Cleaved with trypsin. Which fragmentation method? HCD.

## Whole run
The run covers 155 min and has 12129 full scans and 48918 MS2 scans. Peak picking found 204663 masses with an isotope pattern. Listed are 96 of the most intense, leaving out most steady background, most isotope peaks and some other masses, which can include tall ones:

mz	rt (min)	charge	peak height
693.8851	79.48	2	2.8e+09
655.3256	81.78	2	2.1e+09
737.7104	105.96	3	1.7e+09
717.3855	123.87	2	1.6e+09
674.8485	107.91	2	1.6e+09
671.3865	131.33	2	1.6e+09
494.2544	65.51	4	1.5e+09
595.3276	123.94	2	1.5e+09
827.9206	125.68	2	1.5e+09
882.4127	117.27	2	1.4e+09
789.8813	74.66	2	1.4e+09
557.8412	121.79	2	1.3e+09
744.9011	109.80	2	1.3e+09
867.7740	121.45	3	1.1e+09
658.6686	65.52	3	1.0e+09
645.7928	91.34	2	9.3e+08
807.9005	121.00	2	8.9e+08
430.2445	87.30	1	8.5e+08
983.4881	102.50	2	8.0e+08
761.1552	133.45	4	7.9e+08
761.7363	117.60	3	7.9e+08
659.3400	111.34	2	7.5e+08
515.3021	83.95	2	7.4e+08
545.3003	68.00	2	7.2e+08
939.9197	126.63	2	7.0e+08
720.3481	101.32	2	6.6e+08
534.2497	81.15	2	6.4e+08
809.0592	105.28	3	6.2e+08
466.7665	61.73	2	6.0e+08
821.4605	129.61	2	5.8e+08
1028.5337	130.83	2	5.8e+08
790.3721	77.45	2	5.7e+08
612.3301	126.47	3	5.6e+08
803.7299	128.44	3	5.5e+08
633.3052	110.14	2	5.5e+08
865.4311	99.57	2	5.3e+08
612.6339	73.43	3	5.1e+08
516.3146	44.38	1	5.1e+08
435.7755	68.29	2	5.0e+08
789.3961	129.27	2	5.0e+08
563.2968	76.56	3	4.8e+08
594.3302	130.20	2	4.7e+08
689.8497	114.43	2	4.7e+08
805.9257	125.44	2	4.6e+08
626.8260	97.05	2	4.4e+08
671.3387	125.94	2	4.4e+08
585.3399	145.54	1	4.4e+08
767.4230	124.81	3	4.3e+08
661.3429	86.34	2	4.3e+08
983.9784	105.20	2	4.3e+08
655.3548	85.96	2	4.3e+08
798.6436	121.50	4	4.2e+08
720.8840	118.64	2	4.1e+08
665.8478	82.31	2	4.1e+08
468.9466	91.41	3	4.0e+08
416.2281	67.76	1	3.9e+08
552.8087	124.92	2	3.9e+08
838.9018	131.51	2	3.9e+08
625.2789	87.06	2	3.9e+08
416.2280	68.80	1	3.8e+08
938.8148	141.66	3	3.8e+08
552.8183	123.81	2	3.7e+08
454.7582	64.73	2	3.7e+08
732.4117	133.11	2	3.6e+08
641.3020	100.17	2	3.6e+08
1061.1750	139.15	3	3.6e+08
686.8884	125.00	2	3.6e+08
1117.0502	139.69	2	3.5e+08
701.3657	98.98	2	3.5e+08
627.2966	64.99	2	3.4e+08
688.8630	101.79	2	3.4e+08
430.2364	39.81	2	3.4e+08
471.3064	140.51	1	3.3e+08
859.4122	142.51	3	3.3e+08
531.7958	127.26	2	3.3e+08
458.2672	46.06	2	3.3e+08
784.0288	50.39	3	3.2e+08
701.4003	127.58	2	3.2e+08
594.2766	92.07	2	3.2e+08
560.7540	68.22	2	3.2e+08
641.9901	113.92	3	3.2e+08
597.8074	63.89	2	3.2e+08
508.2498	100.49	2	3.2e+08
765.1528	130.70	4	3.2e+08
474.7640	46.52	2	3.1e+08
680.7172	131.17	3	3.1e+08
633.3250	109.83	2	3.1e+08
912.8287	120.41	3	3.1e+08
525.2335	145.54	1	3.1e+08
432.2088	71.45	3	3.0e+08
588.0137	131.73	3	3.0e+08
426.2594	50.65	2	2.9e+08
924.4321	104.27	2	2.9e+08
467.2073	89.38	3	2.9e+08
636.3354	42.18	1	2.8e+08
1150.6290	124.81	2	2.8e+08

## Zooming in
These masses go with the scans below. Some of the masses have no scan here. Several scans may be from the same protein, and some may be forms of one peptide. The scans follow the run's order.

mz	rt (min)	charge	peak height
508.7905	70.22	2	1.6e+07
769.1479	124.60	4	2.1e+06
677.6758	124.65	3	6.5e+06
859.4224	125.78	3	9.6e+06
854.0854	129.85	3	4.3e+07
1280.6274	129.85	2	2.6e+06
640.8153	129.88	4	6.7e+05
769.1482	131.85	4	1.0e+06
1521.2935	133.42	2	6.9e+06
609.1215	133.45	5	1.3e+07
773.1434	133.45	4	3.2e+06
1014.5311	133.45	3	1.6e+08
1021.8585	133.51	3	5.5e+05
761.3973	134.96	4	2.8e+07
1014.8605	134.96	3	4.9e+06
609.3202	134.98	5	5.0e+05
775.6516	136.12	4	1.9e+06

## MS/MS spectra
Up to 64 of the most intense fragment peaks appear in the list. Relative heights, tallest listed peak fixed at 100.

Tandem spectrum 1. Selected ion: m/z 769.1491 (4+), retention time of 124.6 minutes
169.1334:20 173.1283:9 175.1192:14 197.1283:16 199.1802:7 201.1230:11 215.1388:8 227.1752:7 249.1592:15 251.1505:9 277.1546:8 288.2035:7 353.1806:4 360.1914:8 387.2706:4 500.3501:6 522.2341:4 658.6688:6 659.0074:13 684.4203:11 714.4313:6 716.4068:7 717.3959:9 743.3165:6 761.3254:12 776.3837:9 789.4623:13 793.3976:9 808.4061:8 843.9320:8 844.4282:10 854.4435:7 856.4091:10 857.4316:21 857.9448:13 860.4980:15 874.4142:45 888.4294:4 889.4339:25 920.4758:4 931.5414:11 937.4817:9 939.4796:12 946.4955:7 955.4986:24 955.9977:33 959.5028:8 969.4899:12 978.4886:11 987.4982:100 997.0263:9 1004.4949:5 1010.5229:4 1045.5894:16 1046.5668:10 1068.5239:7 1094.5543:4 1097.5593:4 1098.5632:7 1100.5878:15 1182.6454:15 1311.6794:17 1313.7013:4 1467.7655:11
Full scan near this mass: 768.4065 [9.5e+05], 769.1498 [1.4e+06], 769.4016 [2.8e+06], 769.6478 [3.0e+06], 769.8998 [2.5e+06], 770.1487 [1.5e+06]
Candidate: VKDDSESLLLPVYM[Oxidation]GVEHNAASW[Oxidation]LVLR
Reliability: 75%
Ions assigned: 175.12 = y1; 288.20 = y2; 387.27 = y3; 500.35 = y4; 789.46 = y6; 860.50 = y7; 931.54 = y8; 1045.59 = y9; 1182.65 = y10; 1311.68 = y11; 1467.77 = y13; 889.43 = y15 2+; 658.67 = y17 3+; 761.33 = b7; 874.41 = b8; 987.50 = b9; 1100.59 = b10; 978.49 = y17-H2O 2+; 743.32 = b7-H2O; 856.41 = b8-H2O; 969.49 = b9-H2O; 959.50 = a9; 169.13 = int PV-CO; 173.13 = int SL-CO; 197.13 = int PV; 199.18 = int LL-CO; 201.12 = int SL; 227.18 = int LL; 360.19 = int PVY; 659.01 = y17 3+ iso1

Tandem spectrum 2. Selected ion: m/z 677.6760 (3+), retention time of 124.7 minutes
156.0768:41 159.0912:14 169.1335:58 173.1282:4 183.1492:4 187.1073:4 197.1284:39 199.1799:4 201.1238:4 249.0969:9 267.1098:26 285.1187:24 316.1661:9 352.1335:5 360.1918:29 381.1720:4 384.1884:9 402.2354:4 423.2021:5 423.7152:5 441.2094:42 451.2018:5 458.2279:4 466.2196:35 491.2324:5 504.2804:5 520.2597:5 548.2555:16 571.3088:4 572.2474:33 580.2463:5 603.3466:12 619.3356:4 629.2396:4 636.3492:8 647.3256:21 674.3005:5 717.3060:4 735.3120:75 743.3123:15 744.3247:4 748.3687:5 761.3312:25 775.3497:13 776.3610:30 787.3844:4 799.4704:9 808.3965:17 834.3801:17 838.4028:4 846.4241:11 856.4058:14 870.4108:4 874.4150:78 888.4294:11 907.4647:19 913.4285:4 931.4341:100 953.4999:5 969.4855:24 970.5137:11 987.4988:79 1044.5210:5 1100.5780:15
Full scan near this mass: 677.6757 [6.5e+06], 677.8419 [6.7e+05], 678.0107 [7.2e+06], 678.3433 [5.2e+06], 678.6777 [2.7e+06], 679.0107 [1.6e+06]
Candidate: VKDDSESLLLPVYMGVEH
Reliability: 99%
Ions assigned: 156.08 = y1; 285.12 = y2; 384.19 = y3; 441.21 = y4; 572.25 = y5; 735.31 = y6; 834.38 = y7; 931.43 = y8; 466.22 = y8 2+; 1044.52 = y9; 458.23 = b4; 674.30 = b6; 761.33 = b7; 381.17 = b7 2+; 874.42 = b8; 987.50 = b9; 1100.58 = b10; 267.11 = y2-H2O; 423.20 = y4-H2O; 717.31 = y6-H2O; 913.43 = y8-H2O; 743.31 = b7-H2O; 856.41 = b8-H2O; 969.49 = b9-H2O; 846.42 = a8; 169.13 = int PV-CO; 173.13 = int SL-CO; 197.13 = int PV; 201.12 = int SL; 352.13 = int YMG; 360.19 = int PVY; 451.20 = int VYMG; 491.23 = int PVYM; 548.26 = int PVYMG; 647.33 = int PVYMGV

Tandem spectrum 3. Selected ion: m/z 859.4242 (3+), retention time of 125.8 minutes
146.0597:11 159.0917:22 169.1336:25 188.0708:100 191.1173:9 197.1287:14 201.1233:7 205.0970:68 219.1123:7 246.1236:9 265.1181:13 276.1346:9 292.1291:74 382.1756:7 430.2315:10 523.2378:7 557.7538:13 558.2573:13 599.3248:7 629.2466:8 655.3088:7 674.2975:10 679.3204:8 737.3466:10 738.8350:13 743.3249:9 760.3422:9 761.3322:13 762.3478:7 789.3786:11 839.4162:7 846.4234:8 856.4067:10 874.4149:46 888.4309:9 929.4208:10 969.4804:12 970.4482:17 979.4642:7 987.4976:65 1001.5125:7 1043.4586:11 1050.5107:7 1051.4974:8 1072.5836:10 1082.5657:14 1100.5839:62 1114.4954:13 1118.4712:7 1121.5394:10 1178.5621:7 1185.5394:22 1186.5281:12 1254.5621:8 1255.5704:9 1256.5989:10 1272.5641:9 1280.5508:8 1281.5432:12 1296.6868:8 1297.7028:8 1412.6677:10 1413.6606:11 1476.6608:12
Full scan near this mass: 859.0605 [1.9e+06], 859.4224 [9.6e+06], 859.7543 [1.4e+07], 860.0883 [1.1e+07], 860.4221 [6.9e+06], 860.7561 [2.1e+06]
Against scan 2, the neutral mass is about 545.24 Da heavier. Recurring here: that scan's b6, b7, b8, b9 and b10. Moved by the same mass, divided by the ion's charge: that scan's y6 to 1280.55 (y11 here), y8 to 1476.66 (y13 here), y8 2+ to 738.84 (y13 2+ here).
Candidate: VKDDSESLLLPVYM[Oxidation]GVEHNAASW
Reliability: 90%
Ions assigned: 205.10 = y1; 292.13 = y2; 970.45 = y9; 1280.55 = y11; 1476.66 = y13; 738.84 = y13 2+; 674.30 = b6; 761.33 = b7; 874.41 = b8; 987.50 = b9; 1100.58 = b10; 599.32 = b11 2+; 1296.69 = b12; 1412.67 = y13-CH4SO; 1051.50 = y19-NH3 2+; 743.32 = b7-H2O; 856.41 = b8-H2O; 969.48 = b9-H2O; 1082.57 = b10-H2O; 846.42 = a8; 1072.58 = a10; 169.13 = int PV-CO; 197.13 = int PV; 201.12 = int SL; 159.09 = immonium W; 1281.54 = y11 iso1; 1413.66 = y13-CH4SO iso1

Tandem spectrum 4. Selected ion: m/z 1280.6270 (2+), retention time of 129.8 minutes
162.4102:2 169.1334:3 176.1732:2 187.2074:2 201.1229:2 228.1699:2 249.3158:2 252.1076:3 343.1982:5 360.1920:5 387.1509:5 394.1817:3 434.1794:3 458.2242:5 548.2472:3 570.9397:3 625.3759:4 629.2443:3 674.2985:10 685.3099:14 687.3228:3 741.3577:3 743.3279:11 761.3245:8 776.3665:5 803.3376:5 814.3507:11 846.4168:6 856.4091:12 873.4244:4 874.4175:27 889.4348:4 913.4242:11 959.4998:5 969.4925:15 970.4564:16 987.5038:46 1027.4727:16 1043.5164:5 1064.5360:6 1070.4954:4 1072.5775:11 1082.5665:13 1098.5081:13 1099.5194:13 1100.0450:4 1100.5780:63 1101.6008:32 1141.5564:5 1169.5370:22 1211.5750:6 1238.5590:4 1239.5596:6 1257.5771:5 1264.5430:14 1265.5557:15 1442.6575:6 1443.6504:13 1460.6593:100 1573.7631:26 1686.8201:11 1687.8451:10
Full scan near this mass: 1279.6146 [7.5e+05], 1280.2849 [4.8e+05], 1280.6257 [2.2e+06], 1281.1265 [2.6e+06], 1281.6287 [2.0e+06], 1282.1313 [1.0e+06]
Against scan 3, this peptide measures about 16.01 Da lighter. Recurring here: that scan's b6, b7, b8, b9, b10 and y9. Shifted by that mass: that scan's y11 to 1264.54, y13 to 1460.66.
Candidate: VKDDSESLLLPVYMGVEHNAASW
Reliability: 99%
Ions assigned: 548.25 = y5; 685.31 = y6; 814.35 = y7; 913.42 = y8; 970.46 = y9; 1264.54 = y11; 1460.66 = y13; 1573.76 = y14; 1686.82 = y15; 228.17 = b2; 343.20 = b3; 458.22 = b4; 674.30 = b6; 761.32 = b7; 874.42 = b8; 987.50 = b9; 1100.58 = b10; 1442.66 = y13-H2O; 1443.65 = y13-NH3; 1043.52 = y19-NH3 2+; 743.33 = b7-H2O; 856.41 = b8-H2O; 969.49 = b9-H2O; 1082.57 = b10-H2O; 846.42 = a8; 959.50 = a9; 201.12 = int SL; 252.11 = int HN; 360.19 = int PVY; 394.18 = int VYM; 1265.56 = y11 iso1

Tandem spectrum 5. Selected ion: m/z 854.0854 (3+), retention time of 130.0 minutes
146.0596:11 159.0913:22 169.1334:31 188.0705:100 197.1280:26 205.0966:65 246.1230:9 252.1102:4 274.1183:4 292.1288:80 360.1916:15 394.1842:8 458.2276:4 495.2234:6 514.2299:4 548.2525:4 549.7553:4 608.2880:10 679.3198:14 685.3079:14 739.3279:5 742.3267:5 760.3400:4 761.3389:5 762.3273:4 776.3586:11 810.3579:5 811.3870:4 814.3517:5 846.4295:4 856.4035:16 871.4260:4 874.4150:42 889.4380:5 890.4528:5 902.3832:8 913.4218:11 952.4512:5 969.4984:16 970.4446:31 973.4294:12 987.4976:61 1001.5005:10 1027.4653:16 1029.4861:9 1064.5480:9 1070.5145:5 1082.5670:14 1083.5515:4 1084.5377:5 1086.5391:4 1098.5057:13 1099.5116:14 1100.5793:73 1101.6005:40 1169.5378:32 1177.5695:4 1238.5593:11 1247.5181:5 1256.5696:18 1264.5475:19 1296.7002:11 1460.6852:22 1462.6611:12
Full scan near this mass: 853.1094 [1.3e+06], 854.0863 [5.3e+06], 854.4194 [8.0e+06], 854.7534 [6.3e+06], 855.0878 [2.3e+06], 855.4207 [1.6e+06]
The same neutral mass as scan 4, at another charge and at about the same time. The peaks in common include scan 4's b10, y5, y6, y7, y8, y9, y11 and y13.
Candidate: VKDDSESLLLPVYMGVEHNAASW
Reliability: 99%
Ions assigned: 205.10 = y1; 292.13 = y2; 548.25 = y5; 685.31 = y6; 814.35 = y7; 913.42 = y8; 970.44 = y9; 1264.55 = y11; 1460.69 = y13; 458.23 = b4; 761.34 = b7; 874.42 = b8; 987.50 = b9; 1100.58 = b10; 1296.70 = b12; 274.12 = y2-H2O; 1247.52 = y11-NH3; 856.40 = b8-H2O; 969.50 = b9-H2O; 1082.57 = b10-H2O; 1083.55 = b10-NH3; 846.43 = a8; 169.13 = int PV-CO; 197.13 = int PV; 252.11 = int HN; 360.19 = int PVY; 394.18 = int VYM; 159.09 = immonium W

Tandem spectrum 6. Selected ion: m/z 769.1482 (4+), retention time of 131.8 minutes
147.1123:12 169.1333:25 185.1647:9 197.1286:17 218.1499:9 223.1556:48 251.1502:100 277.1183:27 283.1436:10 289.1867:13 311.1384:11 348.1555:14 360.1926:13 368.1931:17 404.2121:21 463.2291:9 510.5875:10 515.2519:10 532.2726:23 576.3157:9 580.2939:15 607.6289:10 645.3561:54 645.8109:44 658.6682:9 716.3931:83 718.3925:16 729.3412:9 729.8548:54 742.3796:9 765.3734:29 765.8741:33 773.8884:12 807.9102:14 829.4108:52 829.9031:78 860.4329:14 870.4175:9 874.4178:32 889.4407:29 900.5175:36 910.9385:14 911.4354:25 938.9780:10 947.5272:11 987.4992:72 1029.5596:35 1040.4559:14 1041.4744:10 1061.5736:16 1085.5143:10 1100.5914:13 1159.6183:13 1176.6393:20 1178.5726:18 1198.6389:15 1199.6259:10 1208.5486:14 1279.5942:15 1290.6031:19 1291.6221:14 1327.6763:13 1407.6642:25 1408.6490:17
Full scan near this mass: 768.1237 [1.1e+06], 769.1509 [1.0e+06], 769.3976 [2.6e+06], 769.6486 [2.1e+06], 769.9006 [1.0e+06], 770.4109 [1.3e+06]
Candidate: VKDDSESLLLPVYMGVEHNAASW[Dioxidation]LVLR
Reliability: 35%
Ions assigned: 947.53 = y8; 1061.57 = y9; 1198.64 = y10; 1327.68 = y11; 742.38 = y13 2+; 807.91 = y14 2+; 889.44 = y15 2+; 938.98 = y16 2+; 658.67 = y17 3+; 874.42 = b8; 987.50 = b9; 1100.59 = b10; 1178.57 = b22 2+

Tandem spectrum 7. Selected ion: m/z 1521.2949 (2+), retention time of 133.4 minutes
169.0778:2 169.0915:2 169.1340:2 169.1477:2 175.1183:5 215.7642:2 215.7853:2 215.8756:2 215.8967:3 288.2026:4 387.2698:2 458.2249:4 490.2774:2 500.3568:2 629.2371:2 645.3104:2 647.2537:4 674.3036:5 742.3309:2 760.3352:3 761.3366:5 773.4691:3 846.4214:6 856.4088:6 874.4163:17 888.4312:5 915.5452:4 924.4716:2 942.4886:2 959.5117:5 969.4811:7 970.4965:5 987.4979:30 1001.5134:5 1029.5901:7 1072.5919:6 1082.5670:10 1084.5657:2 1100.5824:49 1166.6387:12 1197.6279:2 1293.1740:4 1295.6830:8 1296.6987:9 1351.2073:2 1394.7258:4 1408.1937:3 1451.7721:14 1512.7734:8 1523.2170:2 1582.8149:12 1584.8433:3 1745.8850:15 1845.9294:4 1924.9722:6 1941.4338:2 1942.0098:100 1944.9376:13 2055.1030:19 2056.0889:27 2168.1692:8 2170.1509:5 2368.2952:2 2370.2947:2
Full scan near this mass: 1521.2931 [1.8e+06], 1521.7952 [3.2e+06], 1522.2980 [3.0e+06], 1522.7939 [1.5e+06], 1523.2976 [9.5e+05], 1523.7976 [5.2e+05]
Relative to scan 4, the neutral mass is about 481.34 Da heavier. Recurring here: scan 4's b4, b6, b7, b8, b9 and b10. Shifted by that mass: that scan's y5 to 1029.59 (y9 here), y6 to 1166.64 (y10 here), y7 to 1295.68 (y11 here), y9 to 1451.77 (y13 here), y11 to 1745.89 (y15 here).
Candidate: VKDDSESLLLPVYMGVEHNAASWLVLR
Reliability: 99%
Ions assigned: 175.12 = y1; 288.20 = y2; 387.27 = y3; 500.36 = y4; 773.47 = y6; 915.55 = y8; 1029.59 = y9; 1166.64 = y10; 1295.68 = y11; 1451.77 = y13; 1582.81 = y14; 1745.89 = y15; 1942.01 = y17; 2055.10 = y18; 2168.17 = y19; 2368.30 = y21; 458.22 = b4; 674.30 = b6; 761.34 = b7; 874.42 = b8; 987.50 = b9; 1100.58 = b10; 1197.63 = b11; 1296.70 = b12; 1924.97 = y17-NH3; 856.41 = b8-H2O; 969.48 = b9-H2O; 1082.57 = b10-H2O; 846.42 = a8; 959.51 = a9; 1072.59 = a10; 1512.77 = precursor-NH3 2+

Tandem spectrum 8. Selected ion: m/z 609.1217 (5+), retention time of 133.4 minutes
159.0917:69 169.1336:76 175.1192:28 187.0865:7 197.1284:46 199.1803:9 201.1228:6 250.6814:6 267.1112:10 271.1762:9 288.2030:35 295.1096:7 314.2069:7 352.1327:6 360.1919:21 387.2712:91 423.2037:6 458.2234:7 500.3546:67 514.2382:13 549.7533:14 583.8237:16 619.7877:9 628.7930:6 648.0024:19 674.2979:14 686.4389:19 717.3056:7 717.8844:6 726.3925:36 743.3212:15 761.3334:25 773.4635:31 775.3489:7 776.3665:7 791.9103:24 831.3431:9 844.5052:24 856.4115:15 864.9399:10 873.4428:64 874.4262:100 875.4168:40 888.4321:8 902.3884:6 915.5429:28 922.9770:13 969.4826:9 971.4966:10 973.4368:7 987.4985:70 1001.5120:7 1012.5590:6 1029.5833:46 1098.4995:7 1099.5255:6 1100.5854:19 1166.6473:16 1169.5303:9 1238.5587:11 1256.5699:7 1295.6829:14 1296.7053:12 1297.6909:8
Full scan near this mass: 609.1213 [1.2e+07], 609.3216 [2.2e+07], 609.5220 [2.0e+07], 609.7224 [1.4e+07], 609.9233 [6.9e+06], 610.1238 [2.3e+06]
The same neutral mass as scan 7, at another charge and at about the same time. Shared peaks include scan 7's y2, y3, y4, y6, y8, y9, y10 and y11.
Candidate: VKDDSESLLLPVYMGVEHNAASWLVLR
Reliability: 99%
Ions assigned: 175.12 = y1; 288.20 = y2; 387.27 = y3; 500.35 = y4; 250.68 = y4 2+; 686.44 = y5; 773.46 = y6; 844.51 = y7; 915.54 = y8; 1029.58 = y9; 1166.65 = y10; 583.82 = y10 2+; 1295.68 = y11; 726.39 = y13 2+; 791.91 = y14 2+; 873.44 = y15 2+; 922.98 = y16 2+; 971.50 = y17 2+; 648.00 = y17 3+; 458.22 = b4; 674.30 = b6; 761.33 = b7; 987.50 = b9; 1100.59 = b10; 1296.71 = b12; 271.18 = y2-NH3; 1012.56 = y9-NH3; 717.88 = y13-NH3 2+; 743.32 = b7-H2O; 856.41 = b8-H2O; 969.48 = b9-H2O; 864.94 = b16-H2O 2+; 169.13 = int PV-CO; 197.13 = int PV; 201.12 = int SL; 267.11 = int EH; 295.11 = int YM; 314.21 = int SLL; 352.13 = int YMG; 360.19 = int PVY; 159.09 = immonium W

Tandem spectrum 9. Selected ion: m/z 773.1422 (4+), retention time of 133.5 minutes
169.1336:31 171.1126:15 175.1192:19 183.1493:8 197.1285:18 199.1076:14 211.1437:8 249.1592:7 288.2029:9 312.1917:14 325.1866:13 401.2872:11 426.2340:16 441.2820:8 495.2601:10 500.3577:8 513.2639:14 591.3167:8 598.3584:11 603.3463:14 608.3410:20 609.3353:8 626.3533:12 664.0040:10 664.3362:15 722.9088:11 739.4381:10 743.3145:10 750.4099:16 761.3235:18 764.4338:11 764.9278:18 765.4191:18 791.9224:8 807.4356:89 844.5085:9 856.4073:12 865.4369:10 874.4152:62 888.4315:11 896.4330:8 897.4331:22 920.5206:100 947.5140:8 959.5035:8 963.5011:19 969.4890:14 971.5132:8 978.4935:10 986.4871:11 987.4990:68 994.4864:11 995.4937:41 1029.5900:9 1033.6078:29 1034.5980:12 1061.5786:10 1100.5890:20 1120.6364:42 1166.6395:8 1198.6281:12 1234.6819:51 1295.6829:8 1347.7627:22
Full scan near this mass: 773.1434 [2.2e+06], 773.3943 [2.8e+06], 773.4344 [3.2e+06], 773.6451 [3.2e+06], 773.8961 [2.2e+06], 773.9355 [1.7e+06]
Against scan 7, this peptide measures about 47.96 Da heavier. The peaks in common include scan 7's b7, b8, b9, b10, y1, y2 and y4.
Candidate: VKDDSESLLLPVYM[Oxidation]GVEHNAASW[Dioxidation]LVLR
Reliability: 50%
Ions assigned: 175.12 = y1; 288.20 = y2; 500.36 = y4; 947.51 = y8; 1061.58 = y9; 1198.63 = y10; 664.34 = y11 2+; 495.26 = y13 3+; 897.43 = y15 2+; 995.49 = y17 2+; 664.00 = y17 3+; 761.32 = b7; 874.42 = b8; 987.50 = b9; 1100.59 = b10; 591.32 = y10-NH3 2+; 865.44 = y15-CH4SO 2+; 888.43 = y15-H2O 2+; 963.50 = y17-CH4SO 2+; 986.49 = y17-H2O 2+; 211.14 = b2-NH3; 325.19 = b3-H2O; 743.31 = b7-H2O; 856.41 = b8-H2O; 969.49 = b9-H2O; 959.50 = a9

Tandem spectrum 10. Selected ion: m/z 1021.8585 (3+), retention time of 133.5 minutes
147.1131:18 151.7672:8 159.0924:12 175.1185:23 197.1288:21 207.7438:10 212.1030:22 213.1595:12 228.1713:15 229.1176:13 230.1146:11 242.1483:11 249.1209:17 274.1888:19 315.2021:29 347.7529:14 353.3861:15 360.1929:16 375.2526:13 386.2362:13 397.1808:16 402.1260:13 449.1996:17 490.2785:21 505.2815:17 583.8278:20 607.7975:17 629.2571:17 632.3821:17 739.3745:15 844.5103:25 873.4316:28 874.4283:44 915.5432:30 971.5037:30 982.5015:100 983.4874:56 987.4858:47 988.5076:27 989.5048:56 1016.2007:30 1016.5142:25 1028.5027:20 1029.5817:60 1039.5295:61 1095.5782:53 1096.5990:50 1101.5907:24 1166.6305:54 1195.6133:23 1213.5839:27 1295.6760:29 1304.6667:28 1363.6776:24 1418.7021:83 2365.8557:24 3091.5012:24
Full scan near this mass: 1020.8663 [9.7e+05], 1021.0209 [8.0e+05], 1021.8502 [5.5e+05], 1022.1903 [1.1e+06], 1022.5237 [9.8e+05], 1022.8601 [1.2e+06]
Candidate: none found

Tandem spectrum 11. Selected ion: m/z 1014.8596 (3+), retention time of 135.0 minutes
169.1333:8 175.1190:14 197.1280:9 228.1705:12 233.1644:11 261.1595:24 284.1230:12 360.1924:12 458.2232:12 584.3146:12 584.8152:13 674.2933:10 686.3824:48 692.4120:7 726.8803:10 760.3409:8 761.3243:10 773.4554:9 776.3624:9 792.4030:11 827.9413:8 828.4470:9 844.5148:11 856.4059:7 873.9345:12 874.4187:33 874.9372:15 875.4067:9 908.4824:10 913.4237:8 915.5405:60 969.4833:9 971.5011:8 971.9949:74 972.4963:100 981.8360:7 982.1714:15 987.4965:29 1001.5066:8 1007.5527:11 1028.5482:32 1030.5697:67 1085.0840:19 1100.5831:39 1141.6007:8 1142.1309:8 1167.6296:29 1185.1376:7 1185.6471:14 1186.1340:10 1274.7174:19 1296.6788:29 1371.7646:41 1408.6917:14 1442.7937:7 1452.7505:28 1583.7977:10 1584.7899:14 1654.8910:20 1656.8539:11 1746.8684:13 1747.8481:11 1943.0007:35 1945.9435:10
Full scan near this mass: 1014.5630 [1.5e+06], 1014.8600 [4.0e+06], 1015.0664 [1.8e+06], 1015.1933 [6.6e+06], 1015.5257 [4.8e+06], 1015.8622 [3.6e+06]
Relative to scan 7, this peptide measures about 0.98 Da heavier. Shared peaks include that scan's b7, b8, b9, b10, b12, y1, y6 and y8. Shifted by that mass: that scan's y9 to 1030.57, y10 to 1167.63, y13 to 1452.75, y14 to 1583.80, y17 to 1943.00.
Candidate: VKDDSESLLLPVYMGVEHN[Deamidated]AASWLVLR
Reliability: 99%
Ions assigned: 175.12 = y1; 773.46 = y6; 844.51 = y7; 915.54 = y8; 1030.57 = y9; 1167.63 = y10; 584.31 = y10 2+; 1452.75 = y13; 726.88 = y13 2+; 1583.80 = y14; 792.40 = y14 2+; 873.93 = y15 2+; 1943.00 = y17; 971.99 = y17 2+; 1028.55 = y18 2+; 1085.08 = y19 2+; 1141.60 = y20 2+; 1185.14 = y21 2+; 981.84 = y26 3+; 228.17 = b2; 458.22 = b4; 674.29 = b6; 761.32 = b7; 874.42 = b8; 987.50 = b9; 1100.58 = b10; 1296.68 = b12; 1746.87 = b16; 856.41 = b8-H2O; 969.48 = b9-H2O; 169.13 = int PV-CO; 197.13 = int PV; 360.19 = int PVY; 584.82 = y10 2+ iso1; 972.50 = y17 2+ iso1; 982.17 = y26 3+ iso1; 1185.65 = y21 2+ iso1; 1584.79 = y14 iso1

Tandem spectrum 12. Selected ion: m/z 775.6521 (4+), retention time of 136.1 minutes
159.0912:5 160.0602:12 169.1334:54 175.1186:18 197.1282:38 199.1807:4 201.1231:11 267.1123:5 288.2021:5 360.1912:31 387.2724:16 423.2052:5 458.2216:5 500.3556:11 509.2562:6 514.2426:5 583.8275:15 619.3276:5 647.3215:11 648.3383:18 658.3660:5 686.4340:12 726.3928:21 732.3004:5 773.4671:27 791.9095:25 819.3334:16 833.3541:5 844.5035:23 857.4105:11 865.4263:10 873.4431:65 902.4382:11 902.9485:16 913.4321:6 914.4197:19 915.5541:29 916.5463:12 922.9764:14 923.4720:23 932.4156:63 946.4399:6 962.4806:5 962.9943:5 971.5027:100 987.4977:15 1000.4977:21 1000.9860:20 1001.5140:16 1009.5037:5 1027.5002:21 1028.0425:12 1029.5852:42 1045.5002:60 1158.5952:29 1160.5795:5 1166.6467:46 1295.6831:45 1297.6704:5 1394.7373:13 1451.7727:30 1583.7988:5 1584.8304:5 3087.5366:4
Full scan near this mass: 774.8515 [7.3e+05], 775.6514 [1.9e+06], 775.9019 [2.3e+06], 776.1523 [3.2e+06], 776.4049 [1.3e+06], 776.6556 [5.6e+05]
Relative to scan 7, the neutral mass is about 58.00 Da heavier. The peaks in common include scan 7's y3, y4, y6, y8, y9, y10, y11 and y13. Shifted by that mass: that scan's b6 to 732.30, b7 to 819.33, b8 to 932.42, b9 to 1045.50, b10 to 1158.60.
Candidate: VK[Carboxymethyl]DDSESLLLPVYMGVEHNAASWLVLR
Reliability: 55%
Ions assigned: 175.12 = y1; 288.20 = y2; 387.27 = y3; 500.36 = y4; 686.43 = y5; 773.47 = y6; 844.50 = y7; 915.55 = y8; 1029.59 = y9; 1166.65 = y10; 583.83 = y10 2+; 1295.68 = y11; 648.34 = y11 2+; 1394.74 = y12; 1451.77 = y13; 726.39 = y13 2+; 791.91 = y14 2+; 873.44 = y15 2+; 922.98 = y16 2+; 971.50 = y17 2+; 1028.04 = y18 2+; 732.30 = b6; 819.33 = b7; 932.42 = b8; 1045.50 = b9; 1158.60 = b10; 902.95 = b16 2+; 962.99 = y17-NH3 2+; 914.42 = b8-H2O; 1027.50 = b9-H2O; 514.24 = b9-H2O 2+; 619.33 = b11-H2O 2+; 169.13 = int PV-CO; 197.13 = int PV; 201.12 = int SL; 360.19 = int PVY; 647.32 = int PVYMGV; 159.09 = immonium W; 923.47 = y16 2+ iso1

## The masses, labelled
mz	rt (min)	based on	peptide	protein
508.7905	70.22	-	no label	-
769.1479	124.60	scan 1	VKDDSESLLLPVYM[Oxidation]GVEHNAASW[Oxidation]LVLR (uncertain)	Major outer membrane protein (Q6MQN4), if the peptide is right
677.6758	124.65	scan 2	VKDDSESLLLPVYMGVEH	Major outer membrane protein (Q6MQN4)
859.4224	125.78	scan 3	VKDDSESLLLPVYM[Oxidation]GVEHNAASW	Major outer membrane protein (Q6MQN4)
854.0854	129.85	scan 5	VKDDSESLLLPVYMGVEHNAASW	Major outer membrane protein (Q6MQN4)
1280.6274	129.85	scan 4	VKDDSESLLLPVYMGVEHNAASW	Major outer membrane protein (Q6MQN4)
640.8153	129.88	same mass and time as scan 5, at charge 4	VKDDSESLLLPVYMGVEHNAASW	Major outer membrane protein (Q6MQN4)
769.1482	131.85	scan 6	VKDDSESLLLPVYMGVEHNAASW[Dioxidation]LVLR (only a guess)	Major outer membrane protein (Q6MQN4), if the peptide is right
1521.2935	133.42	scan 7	VKDDSESLLLPVYMGVEHNAASWLVLR	Major outer membrane protein (Q6MQN4)
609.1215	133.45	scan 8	VKDDSESLLLPVYMGVEHNAASWLVLR	Major outer membrane protein (Q6MQN4)
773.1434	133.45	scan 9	VKDDSESLLLPVYM[Oxidation]GVEHNAASW[Dioxidation]LVLR (uncertain)	Major outer membrane protein (Q6MQN4), if the peptide is right
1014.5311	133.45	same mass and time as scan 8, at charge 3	VKDDSESLLLPVYMGVEHNAASWLVLR	Major outer membrane protein (Q6MQN4)
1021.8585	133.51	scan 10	no label	-
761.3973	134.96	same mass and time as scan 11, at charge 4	VKDDSESLLLPVYMGVEHN[Deamidated]AASWLVLR	Major outer membrane protein (Q6MQN4)
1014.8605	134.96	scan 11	VKDDSESLLLPVYMGVEHN[Deamidated]AASWLVLR	Major outer membrane protein (Q6MQN4)
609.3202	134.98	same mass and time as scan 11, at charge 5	VKDDSESLLLPVYMGVEHN[Deamidated]AASWLVLR	Major outer membrane protein (Q6MQN4)
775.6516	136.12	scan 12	VK[Carboxymethyl]DDSESLLLPVYMGVEHNAASWLVLR (uncertain)	Major outer membrane protein (Q6MQN4), if the peptide is right

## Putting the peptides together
- Scans 2, 3, 4, 5, 7, 8 and 11: 3 peptides of Major outer membrane protein (Bd0427, Q6MQN4). These scans cover residues 259-285 of its 353 residues. Scans 1, 6, 9 and 12 may belong here too.